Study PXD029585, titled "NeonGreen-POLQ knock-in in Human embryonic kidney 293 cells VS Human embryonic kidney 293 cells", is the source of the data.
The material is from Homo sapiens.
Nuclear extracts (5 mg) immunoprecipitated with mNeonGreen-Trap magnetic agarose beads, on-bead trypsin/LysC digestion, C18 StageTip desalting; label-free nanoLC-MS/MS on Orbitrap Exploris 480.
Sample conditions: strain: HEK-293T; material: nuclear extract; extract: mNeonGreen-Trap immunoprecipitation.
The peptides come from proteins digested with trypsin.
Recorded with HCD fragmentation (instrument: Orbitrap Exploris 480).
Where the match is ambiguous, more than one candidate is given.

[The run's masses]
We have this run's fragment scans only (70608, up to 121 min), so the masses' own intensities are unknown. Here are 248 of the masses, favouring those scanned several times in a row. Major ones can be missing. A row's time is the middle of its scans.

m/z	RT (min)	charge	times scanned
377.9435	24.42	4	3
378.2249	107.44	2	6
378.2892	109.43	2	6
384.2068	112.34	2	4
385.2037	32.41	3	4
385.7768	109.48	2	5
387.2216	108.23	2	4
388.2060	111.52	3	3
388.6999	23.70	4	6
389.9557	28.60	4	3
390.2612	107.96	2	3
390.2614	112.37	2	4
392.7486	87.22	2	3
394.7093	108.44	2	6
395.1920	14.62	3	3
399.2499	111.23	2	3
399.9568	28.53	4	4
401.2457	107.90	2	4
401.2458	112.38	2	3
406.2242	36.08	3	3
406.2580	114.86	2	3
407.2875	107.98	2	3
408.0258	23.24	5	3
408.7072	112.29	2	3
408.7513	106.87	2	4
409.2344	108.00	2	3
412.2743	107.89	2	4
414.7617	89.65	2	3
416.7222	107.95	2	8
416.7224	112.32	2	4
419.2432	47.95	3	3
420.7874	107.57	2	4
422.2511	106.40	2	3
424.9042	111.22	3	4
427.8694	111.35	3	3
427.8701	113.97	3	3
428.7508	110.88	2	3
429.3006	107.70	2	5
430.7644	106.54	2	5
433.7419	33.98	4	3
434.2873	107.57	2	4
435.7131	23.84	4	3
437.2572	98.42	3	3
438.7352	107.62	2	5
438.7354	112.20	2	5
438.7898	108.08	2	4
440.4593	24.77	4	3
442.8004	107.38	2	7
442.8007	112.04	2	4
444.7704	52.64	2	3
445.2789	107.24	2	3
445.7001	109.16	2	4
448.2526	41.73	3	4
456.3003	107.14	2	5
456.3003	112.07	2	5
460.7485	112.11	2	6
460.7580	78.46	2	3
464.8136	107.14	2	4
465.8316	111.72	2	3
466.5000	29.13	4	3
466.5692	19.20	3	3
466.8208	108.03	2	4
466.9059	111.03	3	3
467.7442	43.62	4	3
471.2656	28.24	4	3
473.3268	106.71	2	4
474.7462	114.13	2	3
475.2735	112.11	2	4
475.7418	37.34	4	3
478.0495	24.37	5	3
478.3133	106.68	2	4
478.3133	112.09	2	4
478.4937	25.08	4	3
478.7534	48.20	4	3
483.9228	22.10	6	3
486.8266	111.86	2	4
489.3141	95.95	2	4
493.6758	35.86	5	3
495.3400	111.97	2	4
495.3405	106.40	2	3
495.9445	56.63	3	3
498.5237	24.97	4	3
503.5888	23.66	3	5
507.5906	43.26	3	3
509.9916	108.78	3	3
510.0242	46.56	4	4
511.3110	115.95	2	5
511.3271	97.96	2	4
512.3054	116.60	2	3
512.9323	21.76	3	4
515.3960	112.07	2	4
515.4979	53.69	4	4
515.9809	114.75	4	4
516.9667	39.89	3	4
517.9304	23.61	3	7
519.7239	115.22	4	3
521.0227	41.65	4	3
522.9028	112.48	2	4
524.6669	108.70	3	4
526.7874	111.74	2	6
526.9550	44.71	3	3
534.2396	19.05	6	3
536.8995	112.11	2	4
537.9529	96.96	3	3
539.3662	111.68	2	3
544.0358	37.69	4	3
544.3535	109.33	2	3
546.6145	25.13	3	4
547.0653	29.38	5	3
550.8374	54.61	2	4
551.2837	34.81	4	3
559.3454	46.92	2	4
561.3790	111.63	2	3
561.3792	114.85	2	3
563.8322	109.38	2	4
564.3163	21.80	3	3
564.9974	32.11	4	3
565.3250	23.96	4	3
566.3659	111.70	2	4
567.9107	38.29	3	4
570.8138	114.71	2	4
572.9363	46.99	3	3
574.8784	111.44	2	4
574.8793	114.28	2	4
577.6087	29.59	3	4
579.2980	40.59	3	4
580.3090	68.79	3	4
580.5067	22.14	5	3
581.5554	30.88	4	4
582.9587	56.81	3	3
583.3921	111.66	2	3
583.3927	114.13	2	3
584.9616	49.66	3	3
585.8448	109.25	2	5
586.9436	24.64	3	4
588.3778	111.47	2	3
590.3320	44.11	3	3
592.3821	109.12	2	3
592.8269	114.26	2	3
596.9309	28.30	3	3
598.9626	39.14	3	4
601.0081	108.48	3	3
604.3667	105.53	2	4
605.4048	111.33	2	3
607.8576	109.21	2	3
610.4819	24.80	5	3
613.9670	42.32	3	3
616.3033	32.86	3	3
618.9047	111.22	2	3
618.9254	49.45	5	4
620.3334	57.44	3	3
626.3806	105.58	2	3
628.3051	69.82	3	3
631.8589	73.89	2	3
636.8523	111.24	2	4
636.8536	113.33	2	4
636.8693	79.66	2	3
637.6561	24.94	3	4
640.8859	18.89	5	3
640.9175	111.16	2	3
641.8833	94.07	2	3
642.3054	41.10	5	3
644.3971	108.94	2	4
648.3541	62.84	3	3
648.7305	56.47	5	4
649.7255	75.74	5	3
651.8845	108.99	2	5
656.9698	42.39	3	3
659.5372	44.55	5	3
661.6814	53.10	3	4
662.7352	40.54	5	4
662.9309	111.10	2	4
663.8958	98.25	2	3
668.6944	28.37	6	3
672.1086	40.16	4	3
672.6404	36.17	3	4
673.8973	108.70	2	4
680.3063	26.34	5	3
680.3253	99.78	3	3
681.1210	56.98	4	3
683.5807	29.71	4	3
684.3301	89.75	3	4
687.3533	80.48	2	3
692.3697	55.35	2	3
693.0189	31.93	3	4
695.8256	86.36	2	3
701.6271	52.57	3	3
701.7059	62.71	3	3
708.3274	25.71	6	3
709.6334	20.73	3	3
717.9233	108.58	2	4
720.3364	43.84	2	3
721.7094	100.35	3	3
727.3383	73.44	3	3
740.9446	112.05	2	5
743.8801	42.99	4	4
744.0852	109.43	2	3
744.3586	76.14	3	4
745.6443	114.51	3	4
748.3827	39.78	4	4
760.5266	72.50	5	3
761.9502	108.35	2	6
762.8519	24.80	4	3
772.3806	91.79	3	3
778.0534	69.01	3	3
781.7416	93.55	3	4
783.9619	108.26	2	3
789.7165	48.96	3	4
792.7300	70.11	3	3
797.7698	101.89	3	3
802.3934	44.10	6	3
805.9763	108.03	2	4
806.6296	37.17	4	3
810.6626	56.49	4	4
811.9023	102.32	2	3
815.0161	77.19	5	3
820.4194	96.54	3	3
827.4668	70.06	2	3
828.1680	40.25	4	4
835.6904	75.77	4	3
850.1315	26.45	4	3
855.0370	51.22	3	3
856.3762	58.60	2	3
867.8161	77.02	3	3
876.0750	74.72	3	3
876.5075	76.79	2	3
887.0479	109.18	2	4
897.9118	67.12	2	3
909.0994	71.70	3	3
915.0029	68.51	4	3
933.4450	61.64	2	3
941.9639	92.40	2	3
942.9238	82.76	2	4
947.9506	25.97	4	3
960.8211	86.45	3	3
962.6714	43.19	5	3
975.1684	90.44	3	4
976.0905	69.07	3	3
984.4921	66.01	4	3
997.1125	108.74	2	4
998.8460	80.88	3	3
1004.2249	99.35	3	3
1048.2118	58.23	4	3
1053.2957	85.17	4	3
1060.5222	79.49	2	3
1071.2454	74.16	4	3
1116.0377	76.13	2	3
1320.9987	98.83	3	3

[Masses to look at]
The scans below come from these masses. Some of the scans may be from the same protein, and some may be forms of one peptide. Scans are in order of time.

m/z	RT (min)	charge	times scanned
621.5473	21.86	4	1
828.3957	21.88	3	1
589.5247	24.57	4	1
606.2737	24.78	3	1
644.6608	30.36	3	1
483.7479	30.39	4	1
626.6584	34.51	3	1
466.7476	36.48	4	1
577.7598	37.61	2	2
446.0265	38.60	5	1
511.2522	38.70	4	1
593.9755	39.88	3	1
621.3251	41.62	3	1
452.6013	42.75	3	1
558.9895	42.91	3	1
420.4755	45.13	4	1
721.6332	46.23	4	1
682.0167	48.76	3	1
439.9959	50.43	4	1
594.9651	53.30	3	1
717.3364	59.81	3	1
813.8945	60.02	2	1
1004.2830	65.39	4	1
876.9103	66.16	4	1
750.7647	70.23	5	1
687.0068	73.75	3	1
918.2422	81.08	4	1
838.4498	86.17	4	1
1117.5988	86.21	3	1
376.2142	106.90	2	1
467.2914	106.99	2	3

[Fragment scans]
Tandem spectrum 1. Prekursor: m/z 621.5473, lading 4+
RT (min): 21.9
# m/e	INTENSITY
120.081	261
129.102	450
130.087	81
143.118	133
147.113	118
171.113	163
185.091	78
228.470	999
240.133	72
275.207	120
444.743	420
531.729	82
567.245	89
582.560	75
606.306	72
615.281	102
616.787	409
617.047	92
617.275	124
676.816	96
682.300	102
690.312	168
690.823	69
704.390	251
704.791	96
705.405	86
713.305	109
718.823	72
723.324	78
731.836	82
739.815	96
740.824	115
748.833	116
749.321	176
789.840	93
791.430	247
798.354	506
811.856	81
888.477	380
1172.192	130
Best match: VAMNKEHHNGNFTDPSSVNEKK (90%)
From: Vacuole membrane protein 1 (VMP1, Q96GC9)
Fragment matches: [(120.081, "imm F"), (129.102, "y1-H2O+"), (130.087, "y1-NH3+"), (143.118, "a2+"), (147.113, "y1+"), (171.113, "b2+"), (185.091, "int PS"), (275.207, "y2+"), (444.743, "y8++"), (616.787, "b11++"), (617.047, "precursor-H2O++++"), (690.312, "b12++"), (704.390, "y6+"), (731.836, "b13-H2O++"), (789.840, "b14-NH3++"), (791.430, "y7+"), (798.354, "b14++"), (888.477, "y8+")]

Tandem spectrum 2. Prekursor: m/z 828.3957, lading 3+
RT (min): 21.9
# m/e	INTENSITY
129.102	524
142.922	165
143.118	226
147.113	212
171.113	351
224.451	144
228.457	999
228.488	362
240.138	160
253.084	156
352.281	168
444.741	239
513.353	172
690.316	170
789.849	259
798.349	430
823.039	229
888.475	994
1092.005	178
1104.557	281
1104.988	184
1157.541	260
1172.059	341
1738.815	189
Same neutral mass as scan 1, at another charge and at about the same time. The peaks in common include that scan's b2+, b12++, b14++, y1+, y8+ and y8++.
Best match: VAMNKEHHNGNFTDPSSVNEKK (60%)
From: Vacuole membrane protein 1 (VMP1, Q96GC9), if the peptide is right
Fragment matches: [(129.102, "y1-H2O+"), (143.118, "a2+"), (147.113, "y1+"), (171.113, "b2+"), (444.741, "y8++"), (690.316, "b12++"), (789.849, "b14-NH3++"), (798.349, "b14++"), (888.475, "y8+"), (1104.557, "y10+"), (1104.988, "b20++")]

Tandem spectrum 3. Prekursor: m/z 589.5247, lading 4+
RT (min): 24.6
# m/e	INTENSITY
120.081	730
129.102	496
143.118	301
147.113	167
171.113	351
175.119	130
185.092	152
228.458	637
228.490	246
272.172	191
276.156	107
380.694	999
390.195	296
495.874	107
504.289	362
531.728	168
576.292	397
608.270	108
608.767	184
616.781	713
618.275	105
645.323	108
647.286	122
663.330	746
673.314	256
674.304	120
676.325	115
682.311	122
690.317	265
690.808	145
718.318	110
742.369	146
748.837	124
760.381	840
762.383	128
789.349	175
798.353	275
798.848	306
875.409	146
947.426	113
Against scan 1, the neutral mass is about 128.09 Da lighter. The peaks in common include that scan's b2+, b11++, b12++, b14++ and y1+. Shifted by that mass, divided by the ion's charge: scan 1's y6+ to 576.292 (y5+ here), y7+ to 663.330 (y6+ here), y8+ to 760.381 (y7+ here), y8++ to 380.694 (y7++ here).
Best match: VAMNKEHHNGNFTDPSSVNEK (99%)
From: Vacuole membrane protein 1 (VMP1, Q96GC9)
Fragment matches: [(120.081, "imm F"), (129.102, "y1-H2O+"), (143.118, "a2+"), (147.113, "y1+"), (171.113, "b2+"), (185.092, "int PS"), (276.156, "y2+"), (380.694, "y7++"), (390.195, "y3+"), (576.292, "y5+"), (608.270, "b11-NH3++"), (616.781, "b11++"), (645.323, "y6-H2O+"), (663.330, "y6+"), (690.317, "b12++"), (742.369, "y7-H2O+"), (760.381, "y7+"), (789.349, "b14-H2O++"), (798.353, "b14++"), (798.848, "b14++ iso1"), (875.409, "y8+")]

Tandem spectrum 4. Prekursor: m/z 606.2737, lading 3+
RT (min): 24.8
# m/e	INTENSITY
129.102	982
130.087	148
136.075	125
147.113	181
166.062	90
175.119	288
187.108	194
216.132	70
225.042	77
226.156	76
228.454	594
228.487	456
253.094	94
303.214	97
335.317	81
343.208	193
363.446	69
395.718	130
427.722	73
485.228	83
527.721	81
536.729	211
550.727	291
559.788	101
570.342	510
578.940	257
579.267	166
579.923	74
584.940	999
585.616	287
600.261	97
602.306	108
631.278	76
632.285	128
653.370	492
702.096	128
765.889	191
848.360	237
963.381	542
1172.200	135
Best match: RGGTMETDDHM[+15.9949]GGIPAR (90%)
From: Phosphatidylinositol 4-phosphate 5-kinase type-1 alpha (PIP5K1A, Q99755) (or a close relative)
Fragment matches: [(175.119, "y1+"), (343.208, "y3+"), (395.718, "y8-CH4SO++"), (427.722, "y8++"), (485.228, "y9++"), (550.727, "b10++"), (570.342, "y6+"), (584.940, "precursor-CH4SO+++"), (600.261, "precursor-H2O+++"), (632.285, "b6+"), (848.360, "b8+"), (963.381, "b9+")]

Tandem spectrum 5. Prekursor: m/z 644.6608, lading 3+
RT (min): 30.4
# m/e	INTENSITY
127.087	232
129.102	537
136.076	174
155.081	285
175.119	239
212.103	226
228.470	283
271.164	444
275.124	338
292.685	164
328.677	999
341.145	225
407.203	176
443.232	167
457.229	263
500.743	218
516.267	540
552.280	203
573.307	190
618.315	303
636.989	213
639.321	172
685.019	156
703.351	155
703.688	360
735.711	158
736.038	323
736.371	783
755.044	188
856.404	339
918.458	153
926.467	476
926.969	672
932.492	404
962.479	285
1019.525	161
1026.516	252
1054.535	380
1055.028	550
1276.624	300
Best match: RRLDDQESPVYAAQQR (90%)
From: Paired amphipathic helix protein Sin3a (SIN3A, Q96ST3)
Fragment matches: [(136.076, "imm Y"), (175.119, "y1+"), (271.164, "b4++"), (328.677, "b5++"), (457.229, "b7++"), (500.743, "b8++"), (573.307, "y5+"), (639.321, "b5-NH3+"), (736.371, "y6+"), (932.492, "y8+"), (1019.525, "y9+"), (1276.624, "y11+")]

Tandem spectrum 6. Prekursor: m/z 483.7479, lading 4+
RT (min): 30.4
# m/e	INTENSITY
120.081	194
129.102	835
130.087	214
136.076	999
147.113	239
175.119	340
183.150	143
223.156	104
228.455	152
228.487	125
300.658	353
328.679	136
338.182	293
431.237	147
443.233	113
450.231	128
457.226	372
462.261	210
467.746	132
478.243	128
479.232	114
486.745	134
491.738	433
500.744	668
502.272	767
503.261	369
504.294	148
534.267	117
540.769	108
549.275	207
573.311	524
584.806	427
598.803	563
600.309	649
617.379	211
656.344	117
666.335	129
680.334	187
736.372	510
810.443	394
The same neutral mass as scan 5, in a different charge state and at about the same time. The peaks in common include scan 5's b5++, b7++, b8++, y1+, y5+ and y6+.
Best match: RRLDDQESPVYAAQQR (99%)
From: Paired amphipathic helix protein Sin3a (SIN3A, Q96ST3)
Fragment matches: [(136.076, "imm Y"), (175.119, "y1+"), (328.679, "b5++"), (431.237, "y3+"), (457.226, "b7++"), (491.738, "b8-H2O++"), (500.744, "b8++"), (502.272, "y4+"), (549.275, "b9++"), (573.311, "y5+"), (598.803, "b10++"), (656.344, "b5+"), (680.334, "b11++"), (736.372, "y6+")]

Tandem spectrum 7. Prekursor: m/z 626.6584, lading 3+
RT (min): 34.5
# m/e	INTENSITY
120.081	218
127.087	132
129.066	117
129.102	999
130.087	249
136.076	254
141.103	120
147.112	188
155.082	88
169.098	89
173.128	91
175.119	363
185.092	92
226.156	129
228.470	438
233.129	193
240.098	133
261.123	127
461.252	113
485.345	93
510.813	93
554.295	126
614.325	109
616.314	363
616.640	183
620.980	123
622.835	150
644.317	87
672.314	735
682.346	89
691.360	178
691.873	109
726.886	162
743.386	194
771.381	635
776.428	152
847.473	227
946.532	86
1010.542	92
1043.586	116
Best match: RPMASEVPYASGM[+15.9949]PIKK (90%)
From: a variant or close relative of Phosphatidylinositol 4-phosphate 5-kinase type-1 alpha (PIP5K1A, Q99755)
Fragment matches: [(129.102, "y1-H2O+"), (130.087, "y1-NH3+"), (136.076, "imm Y"), (147.112, "y1+"), (485.345, "y4+"), (554.295, "y10++"), (620.980, "precursor-NH3+++"), (644.317, "a6+"), (672.314, "b6+"), (743.386, "a7+"), (771.381, "b7+"), (776.428, "y7+"), (847.473, "y8+"), (946.532, "y9-CH4SO+"), (1010.542, "y9+"), (1043.586, "y10-CH4SO+")]

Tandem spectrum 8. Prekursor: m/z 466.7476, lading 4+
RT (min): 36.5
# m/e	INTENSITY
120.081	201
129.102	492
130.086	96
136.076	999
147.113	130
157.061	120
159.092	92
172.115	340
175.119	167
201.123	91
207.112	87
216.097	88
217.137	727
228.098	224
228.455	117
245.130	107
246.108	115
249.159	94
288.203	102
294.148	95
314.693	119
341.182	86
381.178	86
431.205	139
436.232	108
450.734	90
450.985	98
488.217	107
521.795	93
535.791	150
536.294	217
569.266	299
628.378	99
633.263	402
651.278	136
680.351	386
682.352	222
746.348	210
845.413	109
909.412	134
Best match: LTNEDVKQKQPFFNR (60%)
From: CDKN2A-interacting protein (CDKN2AIP, Q9NXV6), if the peptide is right
Fragment matches: [(120.081, "imm F"), (175.119, "y1+"), (436.232, "y3+"), (680.351, "y5+")]
Probable co-eluting peptide: MLSSAYISDHM[+15.9949]K/3 at m/z 466.88, with y1+ 147.113, b2+ 245.130, y2+ 294.148, y3+ 431.205, y5+ 633.263, y6+ 746.348, y7+ 909.412

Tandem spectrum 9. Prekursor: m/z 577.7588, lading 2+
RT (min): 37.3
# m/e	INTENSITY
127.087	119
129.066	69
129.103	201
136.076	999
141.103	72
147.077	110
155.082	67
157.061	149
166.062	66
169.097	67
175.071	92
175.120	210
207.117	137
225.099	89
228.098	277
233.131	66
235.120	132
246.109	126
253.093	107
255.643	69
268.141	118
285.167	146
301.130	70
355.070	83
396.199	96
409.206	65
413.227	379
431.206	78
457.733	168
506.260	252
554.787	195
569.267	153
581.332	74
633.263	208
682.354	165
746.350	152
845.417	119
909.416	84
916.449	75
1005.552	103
Best match: unassigned

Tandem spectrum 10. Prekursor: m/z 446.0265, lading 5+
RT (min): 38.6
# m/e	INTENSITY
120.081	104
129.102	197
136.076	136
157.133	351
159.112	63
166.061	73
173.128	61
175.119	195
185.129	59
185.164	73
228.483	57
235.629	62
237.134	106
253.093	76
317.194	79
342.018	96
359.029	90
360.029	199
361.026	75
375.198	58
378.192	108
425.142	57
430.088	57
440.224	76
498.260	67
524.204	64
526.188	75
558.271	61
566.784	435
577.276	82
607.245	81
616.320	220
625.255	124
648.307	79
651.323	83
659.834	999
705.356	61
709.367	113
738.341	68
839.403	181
Best match: ALVHDGDTVSVHRPGFYAER (99%)
From: Phosphatidylinositol 4-phosphate 5-kinase type-1 alpha (PIP5K1A, Q99755)
Fragment matches: [(120.081, "imm F"), (136.076, "imm Y"), (157.133, "a2+"), (175.119, "y1+"), (185.129, "b2+"), (237.134, "int VH"), (253.093, "int HD"), (375.198, "y3+"), (378.192, "y9+++"), (425.142, "int HDGD"), (440.224, "y11+++"), (498.260, "y8++"), (558.271, "y9-NH3++"), (566.784, "y9++"), (616.320, "y10++"), (648.307, "y17+++"), (651.323, "y11-NH3++"), (659.834, "y11++"), (709.367, "y12++"), (839.403, "y7+")]

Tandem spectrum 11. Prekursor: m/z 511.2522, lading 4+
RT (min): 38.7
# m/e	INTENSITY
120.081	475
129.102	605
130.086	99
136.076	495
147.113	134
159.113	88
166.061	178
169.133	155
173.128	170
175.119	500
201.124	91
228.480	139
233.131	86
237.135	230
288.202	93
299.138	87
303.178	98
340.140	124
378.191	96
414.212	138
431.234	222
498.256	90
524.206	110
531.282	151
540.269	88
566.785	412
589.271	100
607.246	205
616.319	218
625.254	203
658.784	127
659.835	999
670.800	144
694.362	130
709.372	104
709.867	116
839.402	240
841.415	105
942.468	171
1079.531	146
Against scan 10, the neutral mass is about 184.12 Da lighter. Recurring here: that scan's y1+, y7+, y8++, y9++, y9+++, y10++, y11++ and y12++.
Best match: VHDGDTVSVHRPGFYAER (99%)
From: Phosphatidylinositol 4-phosphate 5-kinase type-1 alpha (PIP5K1A, Q99755)
Fragment matches: [(120.081, "imm F"), (136.076, "imm Y"), (173.128, "int TV-CO"), (175.119, "y1+"), (201.124, "int TV"), (237.135, "b2+"), (378.191, "y9+++"), (498.256, "y8++"), (524.206, "b5+"), (566.785, "y9++"), (607.246, "b6-H2O+"), (616.319, "y10++"), (625.254, "b6+"), (659.835, "y11++"), (709.372, "y12++"), (709.867, "y12++ iso1"), (839.402, "y7+")]

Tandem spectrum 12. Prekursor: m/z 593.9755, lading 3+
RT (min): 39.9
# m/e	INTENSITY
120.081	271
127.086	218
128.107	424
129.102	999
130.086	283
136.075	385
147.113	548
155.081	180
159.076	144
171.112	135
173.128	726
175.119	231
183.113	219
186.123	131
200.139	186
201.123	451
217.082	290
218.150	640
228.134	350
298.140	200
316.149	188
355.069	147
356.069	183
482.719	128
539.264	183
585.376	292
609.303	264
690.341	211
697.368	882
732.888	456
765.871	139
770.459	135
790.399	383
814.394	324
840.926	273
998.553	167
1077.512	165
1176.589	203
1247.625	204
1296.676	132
Best match: VTDAPTYTTRDELVAK (90%)
From: CDKN2A-interacting protein (CDKN2AIP, Q9NXV6)
Fragment matches: [(129.102, "y1-H2O+"), (130.086, "y1-NH3+"), (136.075, "imm Y"), (147.113, "y1+"), (171.112, "int VA"), (173.128, "a2+"), (183.113, "b2-H2O+"), (200.139, "y2-H2O+"), (201.123, "b2+"), (217.082, "int TD"), (218.150, "y2+"), (298.140, "b3-H2O+"), (316.149, "b3+"), (697.368, "y12++"), (732.888, "y13++"), (790.399, "y14++"), (840.926, "y15++"), (1296.676, "y11+")]

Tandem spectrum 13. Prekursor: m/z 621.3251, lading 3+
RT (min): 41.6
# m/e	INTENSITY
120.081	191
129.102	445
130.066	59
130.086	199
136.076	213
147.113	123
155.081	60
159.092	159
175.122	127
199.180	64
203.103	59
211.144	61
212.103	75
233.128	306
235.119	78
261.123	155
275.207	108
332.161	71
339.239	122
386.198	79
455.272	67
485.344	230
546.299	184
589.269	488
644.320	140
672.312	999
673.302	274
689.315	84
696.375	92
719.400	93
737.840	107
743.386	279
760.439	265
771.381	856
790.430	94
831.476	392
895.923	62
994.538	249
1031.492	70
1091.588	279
Compared with scan 7, the neutral mass is about 16.00 Da lighter. Recurring here: scan 7's b6+, b7+, y1+ and y4+. Moved by the same mass, divided by the ion's charge: that scan's y7+ to 760.439, y8+ to 831.476, y9+ to 994.538, y10++ to 546.299.
Best match: RPMASEVPYASGMPIKK (99%)
From: a variant or close relative of Phosphatidylinositol 4-phosphate 5-kinase type-1 alpha (PIP5K1A, Q99755)
Fragment matches: [(129.102, "y1-H2O+"), (130.086, "y1-NH3+"), (136.076, "imm Y"), (147.113, "y1+"), (211.144, "int PI"), (233.128, "int PY-CO"), (261.123, "int PY"), (275.207, "y2+"), (332.161, "int PYA"), (339.239, "int PIK"), (386.198, "b7++"), (485.344, "y4+"), (546.299, "y10++"), (644.320, "a6+"), (672.312, "b6+"), (689.315, "b13++"), (737.840, "b14++"), (743.386, "a7+"), (760.439, "y7+"), (771.381, "b7+"), (831.476, "y8+"), (994.538, "y9+"), (1031.492, "b9+"), (1091.588, "y10+")]

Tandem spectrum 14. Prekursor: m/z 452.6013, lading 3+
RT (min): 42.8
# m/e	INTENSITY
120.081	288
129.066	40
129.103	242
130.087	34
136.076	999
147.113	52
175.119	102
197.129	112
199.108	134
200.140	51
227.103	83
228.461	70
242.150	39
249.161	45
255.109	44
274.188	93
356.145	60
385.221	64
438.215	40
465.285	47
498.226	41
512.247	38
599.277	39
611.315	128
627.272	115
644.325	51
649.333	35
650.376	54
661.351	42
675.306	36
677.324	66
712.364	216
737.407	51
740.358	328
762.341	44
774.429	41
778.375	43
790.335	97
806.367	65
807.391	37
Best match: QLLQVIQEKEK (90%)
From: ESF1 homolog (ESF1, Q9H501)
Fragment matches: [(129.103, "y1-H2O+"), (130.087, "y1-NH3+"), (147.113, "y1+"), (242.150, "b2+"), (465.285, "b4-H2O+"), (644.325, "y5-NH3+"), (661.351, "y5+"), (774.429, "y6+")]

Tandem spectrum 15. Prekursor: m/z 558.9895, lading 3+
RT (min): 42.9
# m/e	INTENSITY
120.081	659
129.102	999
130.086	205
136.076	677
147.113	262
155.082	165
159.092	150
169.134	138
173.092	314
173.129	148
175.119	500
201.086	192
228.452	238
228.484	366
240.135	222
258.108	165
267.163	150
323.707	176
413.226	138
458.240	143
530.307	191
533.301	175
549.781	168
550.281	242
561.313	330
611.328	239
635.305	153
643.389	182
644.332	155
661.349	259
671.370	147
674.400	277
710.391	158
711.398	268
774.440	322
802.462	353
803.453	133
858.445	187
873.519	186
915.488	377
Against scan 14, the neutral mass is about 319.16 Da heavier. Recurring here: that scan's y1+, y5+ and y6+. Moved by the same mass: that scan's b2+ to 561.313 (b4+ here).
Best match: YRQLLQVIQEKEK (99%)
From: ESF1 homolog (ESF1, Q9H501)
Fragment matches: [(129.102, "y1-H2O+"), (130.086, "y1-NH3+"), (136.076, "imm Y"), (147.113, "y1+"), (533.301, "y4+"), (561.313, "b4+"), (644.332, "y5-NH3+"), (661.349, "y5+"), (674.400, "b5+"), (774.440, "y6+"), (802.462, "b6+"), (873.519, "y7+")]

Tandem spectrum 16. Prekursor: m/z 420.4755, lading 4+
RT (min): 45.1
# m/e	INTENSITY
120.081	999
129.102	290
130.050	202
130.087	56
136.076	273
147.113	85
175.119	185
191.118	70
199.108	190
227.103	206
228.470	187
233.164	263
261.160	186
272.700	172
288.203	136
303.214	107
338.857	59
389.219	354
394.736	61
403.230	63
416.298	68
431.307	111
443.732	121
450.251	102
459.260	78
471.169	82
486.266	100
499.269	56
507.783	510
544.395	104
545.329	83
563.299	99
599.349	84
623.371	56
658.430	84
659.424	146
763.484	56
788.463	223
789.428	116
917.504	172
Best match: FIQFEPEEDIKRK (99%)
From: Ufm1-specific protease 2 (UFSP2, Q9NUQ7)
Fragment matches: [(120.081, "imm F"), (129.102, "y1-H2O+"), (130.087, "y1-NH3+"), (147.113, "y1+"), (199.108, "int EP-CO"), (227.103, "int EP"), (233.164, "a2+"), (261.160, "b2+"), (272.700, "y4++"), (303.214, "y2+"), (338.857, "y8+++"), (389.219, "b3+"), (394.736, "y6++"), (431.307, "y3+"), (450.251, "y7-H2O++"), (459.260, "y7++"), (471.169, "int PEED"), (499.269, "y8-NH3++"), (507.783, "y8++"), (544.395, "y4+"), (563.299, "y9-H2O++"), (659.424, "y5+"), (788.463, "y6+"), (917.504, "y7+")]

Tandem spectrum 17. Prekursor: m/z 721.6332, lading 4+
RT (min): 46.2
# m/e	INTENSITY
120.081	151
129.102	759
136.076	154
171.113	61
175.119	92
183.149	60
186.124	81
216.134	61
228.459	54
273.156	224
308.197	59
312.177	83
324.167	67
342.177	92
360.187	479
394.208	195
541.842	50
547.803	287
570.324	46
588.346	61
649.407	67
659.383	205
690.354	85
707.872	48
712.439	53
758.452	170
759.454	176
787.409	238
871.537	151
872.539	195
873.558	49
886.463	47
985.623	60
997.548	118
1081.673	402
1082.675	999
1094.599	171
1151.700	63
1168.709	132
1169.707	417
Best match: VSKPSQLQAHTPASQQTPPLPPYASPR (60%)
From: Paired amphipathic helix protein Sin3a (SIN3A, Q96ST3), if the peptide is right
Fragment matches: [(136.076, "imm Y"), (175.119, "y1+"), (308.197, "int PPL"), (342.177, "y3-NH3+"), (394.208, "y7++"), (547.803, "y10++"), (690.354, "y6+"), (707.872, "b14-H2O++"), (787.409, "y7+"), (886.463, "b17-H2O++"), (997.548, "y9+"), (1094.599, "y10+")]
Probable co-eluting peptide: SGKSPILVATAVAAR/2 at m/z 720.93, with b3+ 273.156, b4+ 360.187, b6+ 570.324, y6+ 588.346, y7+ 659.383, y8+ 758.452, y9+ 871.537, y11+ 1081.673, y12+ 1168.709

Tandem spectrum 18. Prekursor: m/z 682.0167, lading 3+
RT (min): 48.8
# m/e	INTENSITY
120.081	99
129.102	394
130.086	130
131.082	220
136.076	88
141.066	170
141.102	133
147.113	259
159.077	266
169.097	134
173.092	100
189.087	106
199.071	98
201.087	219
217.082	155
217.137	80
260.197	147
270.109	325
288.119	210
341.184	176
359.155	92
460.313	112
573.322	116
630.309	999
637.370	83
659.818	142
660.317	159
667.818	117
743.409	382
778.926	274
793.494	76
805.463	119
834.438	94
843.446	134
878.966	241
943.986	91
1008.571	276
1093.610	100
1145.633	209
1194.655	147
Best match: ASEAEAPDKHGSASFVSLLK (99%)
From: CDKN2A-interacting protein (CDKN2AIP, Q9NXV6)
Fragment matches: [(120.081, "imm F"), (129.102, "y1-H2O+"), (130.086, "y1-NH3+"), (131.082, "a2+"), (141.066, "b2-H2O+"), (141.102, "int AP-CO"), (147.113, "y1+"), (159.077, "b2+"), (169.097, "int AP"), (173.092, "int EA-CO"), (189.087, "int SE-CO"), (199.071, "int SE-H2O"), (201.087, "int EA"), (217.082, "int SE"), (260.197, "y2+"), (270.109, "b3-H2O+"), (288.119, "b3+"), (341.184, "int PDK"), (359.155, "b4+"), (460.313, "y4+"), (573.322, "y11++"), (637.370, "y12++"), (743.409, "y14++"), (778.926, "y15++"), (834.438, "y16-H2O++"), (843.446, "y16++"), (878.966, "y17++"), (1008.571, "y10+"), (1145.633, "y11+")]

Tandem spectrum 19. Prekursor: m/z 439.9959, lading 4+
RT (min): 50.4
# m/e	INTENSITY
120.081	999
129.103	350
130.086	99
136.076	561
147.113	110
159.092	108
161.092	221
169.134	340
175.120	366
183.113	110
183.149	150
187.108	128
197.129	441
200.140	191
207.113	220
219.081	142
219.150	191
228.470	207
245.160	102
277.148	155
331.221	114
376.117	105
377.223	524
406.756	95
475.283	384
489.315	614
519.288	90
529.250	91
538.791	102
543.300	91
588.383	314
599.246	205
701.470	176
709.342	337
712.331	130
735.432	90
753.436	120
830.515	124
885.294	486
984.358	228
Best match: GGRFYQVPVPLPDRR (90%)
From: Small ribosomal subunit protein uS7m (MRPS7, Q9Y2R9)
Fragment matches: [(120.081, "imm F"), (136.076, "imm Y"), (175.120, "y1+"), (331.221, "y2+"), (377.223, "y6++"), (475.283, "y8++"), (543.300, "y4+"), (709.342, "b6+"), (735.432, "y6-H2O+"), (753.436, "y6+")]

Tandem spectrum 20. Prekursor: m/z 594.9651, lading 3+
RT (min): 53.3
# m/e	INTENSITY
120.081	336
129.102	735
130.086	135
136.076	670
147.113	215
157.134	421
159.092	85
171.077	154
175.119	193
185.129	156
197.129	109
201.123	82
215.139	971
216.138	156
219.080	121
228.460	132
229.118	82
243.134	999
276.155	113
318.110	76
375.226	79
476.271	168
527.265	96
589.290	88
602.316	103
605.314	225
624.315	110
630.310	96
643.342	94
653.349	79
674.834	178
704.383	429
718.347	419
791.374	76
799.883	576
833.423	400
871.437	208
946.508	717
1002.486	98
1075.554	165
Best match: ALYSTAMESIQGEARR (90%)
From: Phosphatidylinositol 4-phosphate 5-kinase type-1 alpha (PIP5K1A, Q99755) (or a close relative)
Fragment matches: [(136.076, "imm Y"), (157.134, "a2+"), (175.119, "y1+"), (185.129, "b2+"), (589.290, "precursor-NH3+++"), (624.315, "y11++"), (674.834, "y12++"), (718.347, "y13++"), (791.374, "y14-NH3++"), (799.883, "y14++")]
Probable co-eluting peptide: LELEVETVEK/2 at m/z 594.82, with y1+ 147.113, b2+ 243.134, y2+ 276.155, y3+ 375.226, y4+ 476.271, y5+ 605.314, y6+ 704.383, y7+ 833.423, y8+ 946.508, y9+ 1075.554

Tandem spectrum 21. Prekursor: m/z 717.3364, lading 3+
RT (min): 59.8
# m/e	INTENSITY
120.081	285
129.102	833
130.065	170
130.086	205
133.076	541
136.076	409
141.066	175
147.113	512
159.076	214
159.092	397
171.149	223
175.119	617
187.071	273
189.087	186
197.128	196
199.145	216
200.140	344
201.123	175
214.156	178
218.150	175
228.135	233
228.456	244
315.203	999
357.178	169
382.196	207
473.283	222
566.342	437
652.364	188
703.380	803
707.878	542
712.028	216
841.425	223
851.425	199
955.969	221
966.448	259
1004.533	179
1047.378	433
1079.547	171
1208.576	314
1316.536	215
Best match: ADSEEERDDVSTLGSMLPAK (90%)
From: Polyhomeotic-like protein 1 (PHC1, P78364)
Fragment matches: [(129.102, "y1-H2O+"), (130.086, "y1-NH3+"), (147.113, "y1+"), (159.076, "a2+"), (187.071, "b2+"), (200.140, "y2-H2O+"), (201.123, "y2-NH3+"), (218.150, "y2+"), (315.203, "y3+"), (703.380, "y7+"), (1004.533, "y10+"), (1047.378, "b9+"), (1316.536, "b12-H2O+")]

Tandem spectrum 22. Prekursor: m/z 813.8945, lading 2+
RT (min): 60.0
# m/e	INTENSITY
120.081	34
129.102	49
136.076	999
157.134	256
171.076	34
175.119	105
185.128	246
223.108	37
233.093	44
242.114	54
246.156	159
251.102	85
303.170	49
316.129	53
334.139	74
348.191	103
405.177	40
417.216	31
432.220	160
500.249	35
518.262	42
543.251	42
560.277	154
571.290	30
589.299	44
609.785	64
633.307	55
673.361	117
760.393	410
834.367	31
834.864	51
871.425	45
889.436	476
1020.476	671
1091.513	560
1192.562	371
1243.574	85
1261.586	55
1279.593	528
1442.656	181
Best match: ALYSTAMESIQGEAR (99%)
From: Phosphatidylinositol 4-phosphate 5-kinase type-1 alpha (PIP5K1A, Q99755) (or a close relative)
Fragment matches: [(136.076, "imm Y"), (157.134, "a2+"), (175.119, "y1+"), (185.128, "b2+"), (223.108, "int YS-CO"), (233.093, "int YS-H2O"), (246.156, "y2+"), (251.102, "int YS"), (348.191, "b3+"), (417.216, "b4-H2O+"), (432.220, "y4+"), (518.262, "b5-H2O+"), (543.251, "y5-NH3+"), (560.277, "y5+"), (589.299, "b6-H2O+"), (673.361, "y6+"), (760.393, "y7+"), (871.425, "y8-H2O+"), (889.436, "y8+"), (1020.476, "y9+"), (1091.513, "y10+"), (1192.562, "y11+"), (1261.586, "y12-H2O+"), (1279.593, "y12+"), (1442.656, "y13+")]

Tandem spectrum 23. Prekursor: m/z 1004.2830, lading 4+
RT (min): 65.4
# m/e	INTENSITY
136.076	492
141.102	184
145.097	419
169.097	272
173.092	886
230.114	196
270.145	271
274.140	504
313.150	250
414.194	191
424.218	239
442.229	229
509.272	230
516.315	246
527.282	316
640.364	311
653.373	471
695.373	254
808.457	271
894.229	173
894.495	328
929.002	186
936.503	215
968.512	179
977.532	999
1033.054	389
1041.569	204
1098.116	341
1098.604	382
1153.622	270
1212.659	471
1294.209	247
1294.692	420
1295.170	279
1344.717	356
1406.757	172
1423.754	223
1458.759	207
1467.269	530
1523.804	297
Best match: TATPAPSQTLISSATYTQIQPHSLIQQQQQIHLQQK (90%)
From: Polyhomeotic-like protein 1 (PHC1, P78364)
Fragment matches: [(136.076, "imm Y"), (141.102, "int PA-CO"), (145.097, "a2+"), (169.097, "int PA"), (173.092, "b2+"), (230.114, "int QT"), (270.145, "int ATP"), (274.140, "b3+"), (313.150, "int PSQ"), (424.218, "b5-H2O+"), (442.229, "b5+"), (516.315, "y4+"), (527.282, "int PSQTL"), (640.364, "int PSQTLI"), (653.373, "y5+"), (695.373, "y11-NH3++"), (808.457, "y13-NH3++"), (929.002, "y15++"), (968.512, "b10+"), (977.532, "y16++"), (1033.054, "y17-NH3++"), (1041.569, "y17++"), (1098.116, "y18++"), (1153.622, "y19-NH3++"), (1212.659, "y20++"), (1294.209, "y21++"), (1344.717, "y22++"), (1406.757, "y11+"), (1423.754, "y24++"), (1458.759, "y25-NH3++"), (1467.269, "y25++"), (1523.804, "y26++")]

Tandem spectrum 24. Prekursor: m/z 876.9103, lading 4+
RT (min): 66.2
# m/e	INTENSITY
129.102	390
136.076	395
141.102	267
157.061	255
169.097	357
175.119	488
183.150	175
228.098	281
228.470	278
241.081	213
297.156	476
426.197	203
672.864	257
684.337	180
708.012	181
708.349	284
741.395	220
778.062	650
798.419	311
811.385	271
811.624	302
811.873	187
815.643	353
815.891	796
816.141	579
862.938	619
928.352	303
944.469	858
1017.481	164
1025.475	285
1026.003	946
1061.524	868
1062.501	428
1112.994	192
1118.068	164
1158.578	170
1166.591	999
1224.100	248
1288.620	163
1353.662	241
Best match: SSAPAQEEEEDPLAYYENHTSQIEIVRQDR (90%)
From: Inositol 1,4,5-trisphosphate-gated calcium channel ITPR3 (ITPR3, Q14573)
Fragment matches: [(136.076, "imm Y"), (141.102, "int AP-CO"), (157.061, "b2-H2O+"), (169.097, "int AP"), (175.119, "y1+"), (228.098, "b3-H2O+"), (297.156, "int PAQ"), (426.197, "int PAQE"), (672.864, "y11++"), (684.337, "y16+++"), (708.012, "y17+++"), (708.349, "y17+++ iso1"), (741.395, "y12++"), (778.062, "y19+++"), (798.419, "y13++"), (862.938, "y14++"), (944.469, "y15++"), (1017.481, "y16-NH3++"), (1026.003, "y16++"), (1061.524, "y17++"), (1118.068, "y18++"), (1166.591, "y19++"), (1224.100, "y20++"), (1288.620, "y21++")]

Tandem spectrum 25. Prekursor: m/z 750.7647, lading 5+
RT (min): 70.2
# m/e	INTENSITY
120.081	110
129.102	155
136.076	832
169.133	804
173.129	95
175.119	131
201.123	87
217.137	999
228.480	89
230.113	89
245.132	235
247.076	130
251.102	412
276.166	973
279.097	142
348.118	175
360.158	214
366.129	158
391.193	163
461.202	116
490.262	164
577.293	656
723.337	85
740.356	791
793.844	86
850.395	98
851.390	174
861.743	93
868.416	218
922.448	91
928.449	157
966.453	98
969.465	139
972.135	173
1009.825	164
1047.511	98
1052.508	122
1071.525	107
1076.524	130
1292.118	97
Best match: IMDYSLLMSIHNIDHAQREPLSSETQYSVDTR (99%)
From: Phosphatidylinositol 4-phosphate 5-kinase type-1 alpha (PIP5K1A, Q99755) (or a close relative)
Fragment matches: [(136.076, "imm Y"), (173.129, "int SL-CO"), (175.119, "y1+"), (201.123, "int SL"), (217.137, "a2+"), (230.113, "int TQ"), (245.132, "b2+"), (247.076, "int MD"), (251.102, "int YS"), (276.166, "y2+"), (279.097, "int DY"), (348.118, "int DYS-H2O"), (360.158, "b3+"), (366.129, "int DYS"), (391.193, "y3+"), (490.262, "y4+"), (577.293, "y5+"), (723.337, "b6+"), (740.356, "y6+"), (851.390, "y7-NH3+"), (861.743, "y22+++"), (868.416, "y7+"), (928.449, "y24+++"), (969.465, "y8+"), (972.135, "y25+++"), (1009.825, "y26+++"), (1047.511, "y27+++"), (1052.508, "y18++"), (1076.524, "y28+++"), (1292.118, "y22++")]

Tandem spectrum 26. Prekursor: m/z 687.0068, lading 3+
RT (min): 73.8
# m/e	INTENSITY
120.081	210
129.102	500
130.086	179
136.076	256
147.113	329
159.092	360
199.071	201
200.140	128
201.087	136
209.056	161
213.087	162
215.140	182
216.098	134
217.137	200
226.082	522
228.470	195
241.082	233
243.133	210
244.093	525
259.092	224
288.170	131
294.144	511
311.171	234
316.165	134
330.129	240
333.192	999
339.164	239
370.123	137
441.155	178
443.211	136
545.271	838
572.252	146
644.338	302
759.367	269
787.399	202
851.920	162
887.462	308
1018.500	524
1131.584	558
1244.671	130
Best match: ENLEEEAIIMKDVPDWK (99%)
From: NADH dehydrogenase [ubiquinone] 1 alpha subcomplex subunit 13 (NDUFA13, Q9P0J0)
Fragment matches: [(129.102, "y1-H2O+"), (130.086, "y1-NH3+"), (147.113, "y1+"), (159.092, "imm W"), (201.087, "int EA"), (213.087, "int PD"), (215.140, "int LE-CO"), (216.098, "a2+"), (226.082, "b2-H2O+"), (241.082, "int EE-H2O"), (243.133, "int LE"), (244.093, "b2+"), (259.092, "int EE"), (316.165, "y2-NH3+"), (330.129, "int EEA"), (333.192, "y2+"), (339.164, "b3-H2O+"), (443.211, "int EEAI"), (545.271, "y4+"), (644.338, "y5+"), (759.367, "y6+"), (787.399, "y13++"), (851.920, "y14++"), (887.462, "y7+"), (1018.500, "y8+"), (1131.584, "y9+"), (1244.671, "y10+")]

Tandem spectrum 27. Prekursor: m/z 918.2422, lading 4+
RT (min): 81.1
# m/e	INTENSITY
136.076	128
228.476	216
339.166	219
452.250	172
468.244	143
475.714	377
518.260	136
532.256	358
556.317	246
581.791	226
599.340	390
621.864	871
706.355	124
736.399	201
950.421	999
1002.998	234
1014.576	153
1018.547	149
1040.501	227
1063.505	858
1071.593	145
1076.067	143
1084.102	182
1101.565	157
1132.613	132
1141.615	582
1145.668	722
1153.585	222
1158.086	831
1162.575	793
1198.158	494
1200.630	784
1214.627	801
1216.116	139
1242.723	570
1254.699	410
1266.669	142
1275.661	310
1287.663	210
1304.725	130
Best match: YRGSEIEDLVLLDEESRPVNLPPALKHPQELL (90%)
From: CDKN2A-interacting protein (CDKN2AIP, Q9NXV6)
Fragment matches: [(136.076, "imm Y"), (468.244, "int PQEL"), (475.714, "b8++"), (532.256, "b9++"), (581.791, "b10++"), (599.340, "y5+"), (621.864, "y11++"), (706.355, "b6+"), (736.399, "y6+"), (950.421, "b8+"), (1002.998, "b17++"), (1063.505, "b9+"), (1084.102, "y19++"), (1132.613, "y20-H2O++"), (1141.615, "y20++"), (1145.668, "y10+"), (1158.086, "b20++"), (1162.575, "b10+"), (1198.158, "y21++"), (1214.627, "b21++"), (1242.723, "y11+"), (1254.699, "y22++"), (1275.661, "b11+")]

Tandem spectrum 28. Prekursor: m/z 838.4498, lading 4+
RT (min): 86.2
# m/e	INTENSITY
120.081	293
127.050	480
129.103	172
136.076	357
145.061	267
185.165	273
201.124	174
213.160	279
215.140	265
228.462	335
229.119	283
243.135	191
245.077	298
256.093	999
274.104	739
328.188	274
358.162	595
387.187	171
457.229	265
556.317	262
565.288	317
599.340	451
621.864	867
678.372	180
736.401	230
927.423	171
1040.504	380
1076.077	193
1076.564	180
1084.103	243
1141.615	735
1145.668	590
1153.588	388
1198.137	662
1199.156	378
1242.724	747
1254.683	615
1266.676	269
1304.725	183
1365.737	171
Compared with scan 27, the neutral mass is about 319.17 Da lighter. The peaks in common include scan 27's y6+, y10+, y11+, y11++, y19++, y20++, y21++ and y22++. Shifted by that mass: scan 27's b6+ to 387.187 (b4+ here).
Best match: GSEIEDLVLLDEESRPVNLPPALKHPQELL (90%)
From: CDKN2A-interacting protein (CDKN2AIP, Q9NXV6)
Fragment matches: [(127.050, "b2-H2O+"), (145.061, "b2+"), (185.165, "int LV-CO"), (201.124, "int DL-CO"), (213.160, "int LV"), (215.140, "int EI-CO"), (229.119, "int DL"), (243.135, "int EI"), (245.077, "int ED"), (256.093, "b3-H2O+"), (274.104, "b3+"), (328.188, "int DLV"), (358.162, "int IED"), (387.187, "b4+"), (457.229, "int EDLV"), (599.340, "y5+"), (621.864, "y11++"), (736.401, "y6+"), (1084.103, "y19++"), (1141.615, "y20++"), (1145.668, "y10+"), (1198.137, "y21++"), (1242.724, "y11+"), (1254.683, "y22++")]

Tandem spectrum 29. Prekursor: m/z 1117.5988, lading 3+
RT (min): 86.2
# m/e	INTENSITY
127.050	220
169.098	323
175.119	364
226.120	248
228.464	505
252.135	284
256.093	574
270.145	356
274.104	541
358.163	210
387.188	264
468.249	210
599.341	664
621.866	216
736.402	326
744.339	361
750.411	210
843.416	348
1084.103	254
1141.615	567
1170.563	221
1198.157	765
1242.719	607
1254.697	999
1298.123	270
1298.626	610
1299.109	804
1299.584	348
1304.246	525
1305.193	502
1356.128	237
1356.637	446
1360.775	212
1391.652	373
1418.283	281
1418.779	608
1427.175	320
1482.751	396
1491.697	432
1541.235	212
The same neutral mass as scan 28, at another charge and at about the same time. Recurring here: scan 28's y5+, y6+, y11+, y11++, y19++, y20++, y21++ and y22++.
Best match: GSEIEDLVLLDEESRPVNLPPALKHPQELL (90%)
From: CDKN2A-interacting protein (CDKN2AIP, Q9NXV6)
Fragment matches: [(127.050, "b2-H2O+"), (169.098, "int PA"), (226.120, "int PQ"), (256.093, "b3-H2O+"), (274.104, "b3+"), (358.163, "int IED"), (387.188, "b4+"), (468.249, "int PQEL"), (599.341, "y5+"), (621.866, "y11++"), (736.402, "y6+"), (744.339, "b7+"), (843.416, "b8+"), (1084.103, "y19++"), (1141.615, "y20++"), (1198.157, "y21++"), (1242.719, "y11+"), (1254.697, "y22++"), (1304.246, "y23++"), (1360.775, "y24++"), (1418.283, "y25++"), (1418.779, "y25++ iso1")]

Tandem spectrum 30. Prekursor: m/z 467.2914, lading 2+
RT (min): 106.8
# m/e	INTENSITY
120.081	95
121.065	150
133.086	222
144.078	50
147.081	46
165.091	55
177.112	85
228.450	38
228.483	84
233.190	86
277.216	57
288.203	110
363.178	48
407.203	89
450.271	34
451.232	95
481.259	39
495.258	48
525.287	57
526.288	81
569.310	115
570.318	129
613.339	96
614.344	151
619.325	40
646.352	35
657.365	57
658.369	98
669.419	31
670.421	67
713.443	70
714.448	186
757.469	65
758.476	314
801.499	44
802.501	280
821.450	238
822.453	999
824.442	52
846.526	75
Best match: unassigned

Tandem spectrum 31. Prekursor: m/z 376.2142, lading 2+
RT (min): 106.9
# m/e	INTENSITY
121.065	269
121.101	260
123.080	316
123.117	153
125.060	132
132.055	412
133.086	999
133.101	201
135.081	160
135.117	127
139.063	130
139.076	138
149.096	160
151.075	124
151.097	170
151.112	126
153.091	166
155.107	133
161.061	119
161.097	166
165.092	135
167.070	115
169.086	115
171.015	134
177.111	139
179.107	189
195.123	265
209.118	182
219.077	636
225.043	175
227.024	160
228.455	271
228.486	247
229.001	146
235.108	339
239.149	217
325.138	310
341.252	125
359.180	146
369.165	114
Best match: unknown

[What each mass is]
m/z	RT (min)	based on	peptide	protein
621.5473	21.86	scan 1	VAMNKEHHNGNFTDPSSVNEKK	VMP1
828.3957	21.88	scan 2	VAMNKEHHNGNFTDPSSVNEKK (uncertain)	VMP1, if the peptide is right
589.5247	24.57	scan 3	VAMNKEHHNGNFTDPSSVNEK	VMP1
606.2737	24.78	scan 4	RGGTMETDDHM[+15.9949]GGIPAR	PIP5K1A (or a close relative)
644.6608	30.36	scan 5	RRLDDQESPVYAAQQR	SIN3A
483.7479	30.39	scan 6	RRLDDQESPVYAAQQR	SIN3A
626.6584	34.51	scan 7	RPMASEVPYASGM[+15.9949]PIKK	a variant or close relative of PIP5K1A
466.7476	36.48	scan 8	LTNEDVKQKQPFFNR (uncertain)	CDKN2AIP, if the peptide is right
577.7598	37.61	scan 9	unknown	-
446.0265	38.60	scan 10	ALVHDGDTVSVHRPGFYAER	PIP5K1A
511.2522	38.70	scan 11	VHDGDTVSVHRPGFYAER	PIP5K1A
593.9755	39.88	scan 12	VTDAPTYTTRDELVAK	CDKN2AIP
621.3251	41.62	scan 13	RPMASEVPYASGMPIKK	a variant or close relative of PIP5K1A
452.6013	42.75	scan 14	QLLQVIQEKEK	ESF1
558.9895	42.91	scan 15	YRQLLQVIQEKEK	ESF1
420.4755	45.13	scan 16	FIQFEPEEDIKRK	UFSP2
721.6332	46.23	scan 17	VSKPSQLQAHTPASQQTPPLPPYASPR (uncertain)	SIN3A, if the peptide is right
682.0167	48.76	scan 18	ASEAEAPDKHGSASFVSLLK	CDKN2AIP
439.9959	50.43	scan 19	GGRFYQVPVPLPDRR	MRPS7
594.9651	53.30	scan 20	ALYSTAMESIQGEARR	PIP5K1A (or a close relative)
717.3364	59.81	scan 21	ADSEEERDDVSTLGSMLPAK	PHC1
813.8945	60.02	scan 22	ALYSTAMESIQGEAR	PIP5K1A (or a close relative)
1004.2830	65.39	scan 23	TATPAPSQTLISSATYTQIQPHSLIQQQQQIHLQQK	PHC1
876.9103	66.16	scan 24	SSAPAQEEEEDPLAYYENHTSQIEIVRQDR	ITPR3
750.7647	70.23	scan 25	IMDYSLLMSIHNIDHAQREPLSSETQYSVDTR	PIP5K1A (or a close relative)
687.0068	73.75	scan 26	ENLEEEAIIMKDVPDWK	NDUFA13
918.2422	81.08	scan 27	YRGSEIEDLVLLDEESRPVNLPPALKHPQELL	CDKN2AIP
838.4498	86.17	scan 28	GSEIEDLVLLDEESRPVNLPPALKHPQELL	CDKN2AIP
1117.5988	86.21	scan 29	GSEIEDLVLLDEESRPVNLPPALKHPQELL	CDKN2AIP
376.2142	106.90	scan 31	unknown	-
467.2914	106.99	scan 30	unknown	-

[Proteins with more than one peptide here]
- Scans 1 and 3: 2 peptides of Vacuole membrane protein 1 (VMP1, Q96GC9). These scans cover residues 13-34 of its 406 residues. Scan 2 may belong here too.
- Scans 4, 7, 10, 11, 13, 20, 22 and 25: 7 peptides of Phosphatidylinositol 4-phosphate 5-kinase type-1 alpha (PIP5K1A, Q99755) or of its close relatives.
- Scans 12, 18, 27, 28 and 29: 4 peptides of CDKN2A-interacting protein (CDKN2AIP, Q9NXV6). These scans cover residues 109-124, 230-249 and 549-580 of its 580 residues. Scan 8 may belong here too.
- Scans 14 and 15: 2 peptides of ESF1 homolog (ESF1, Q9H501). These scans cover residues 582-594 of its 851 residues.
- Scans 21 and 23: 2 peptides of Polyhomeotic-like protein 1 (PHC1, P78364). These scans cover residues 356-391 and 643-662 of its 1004 residues.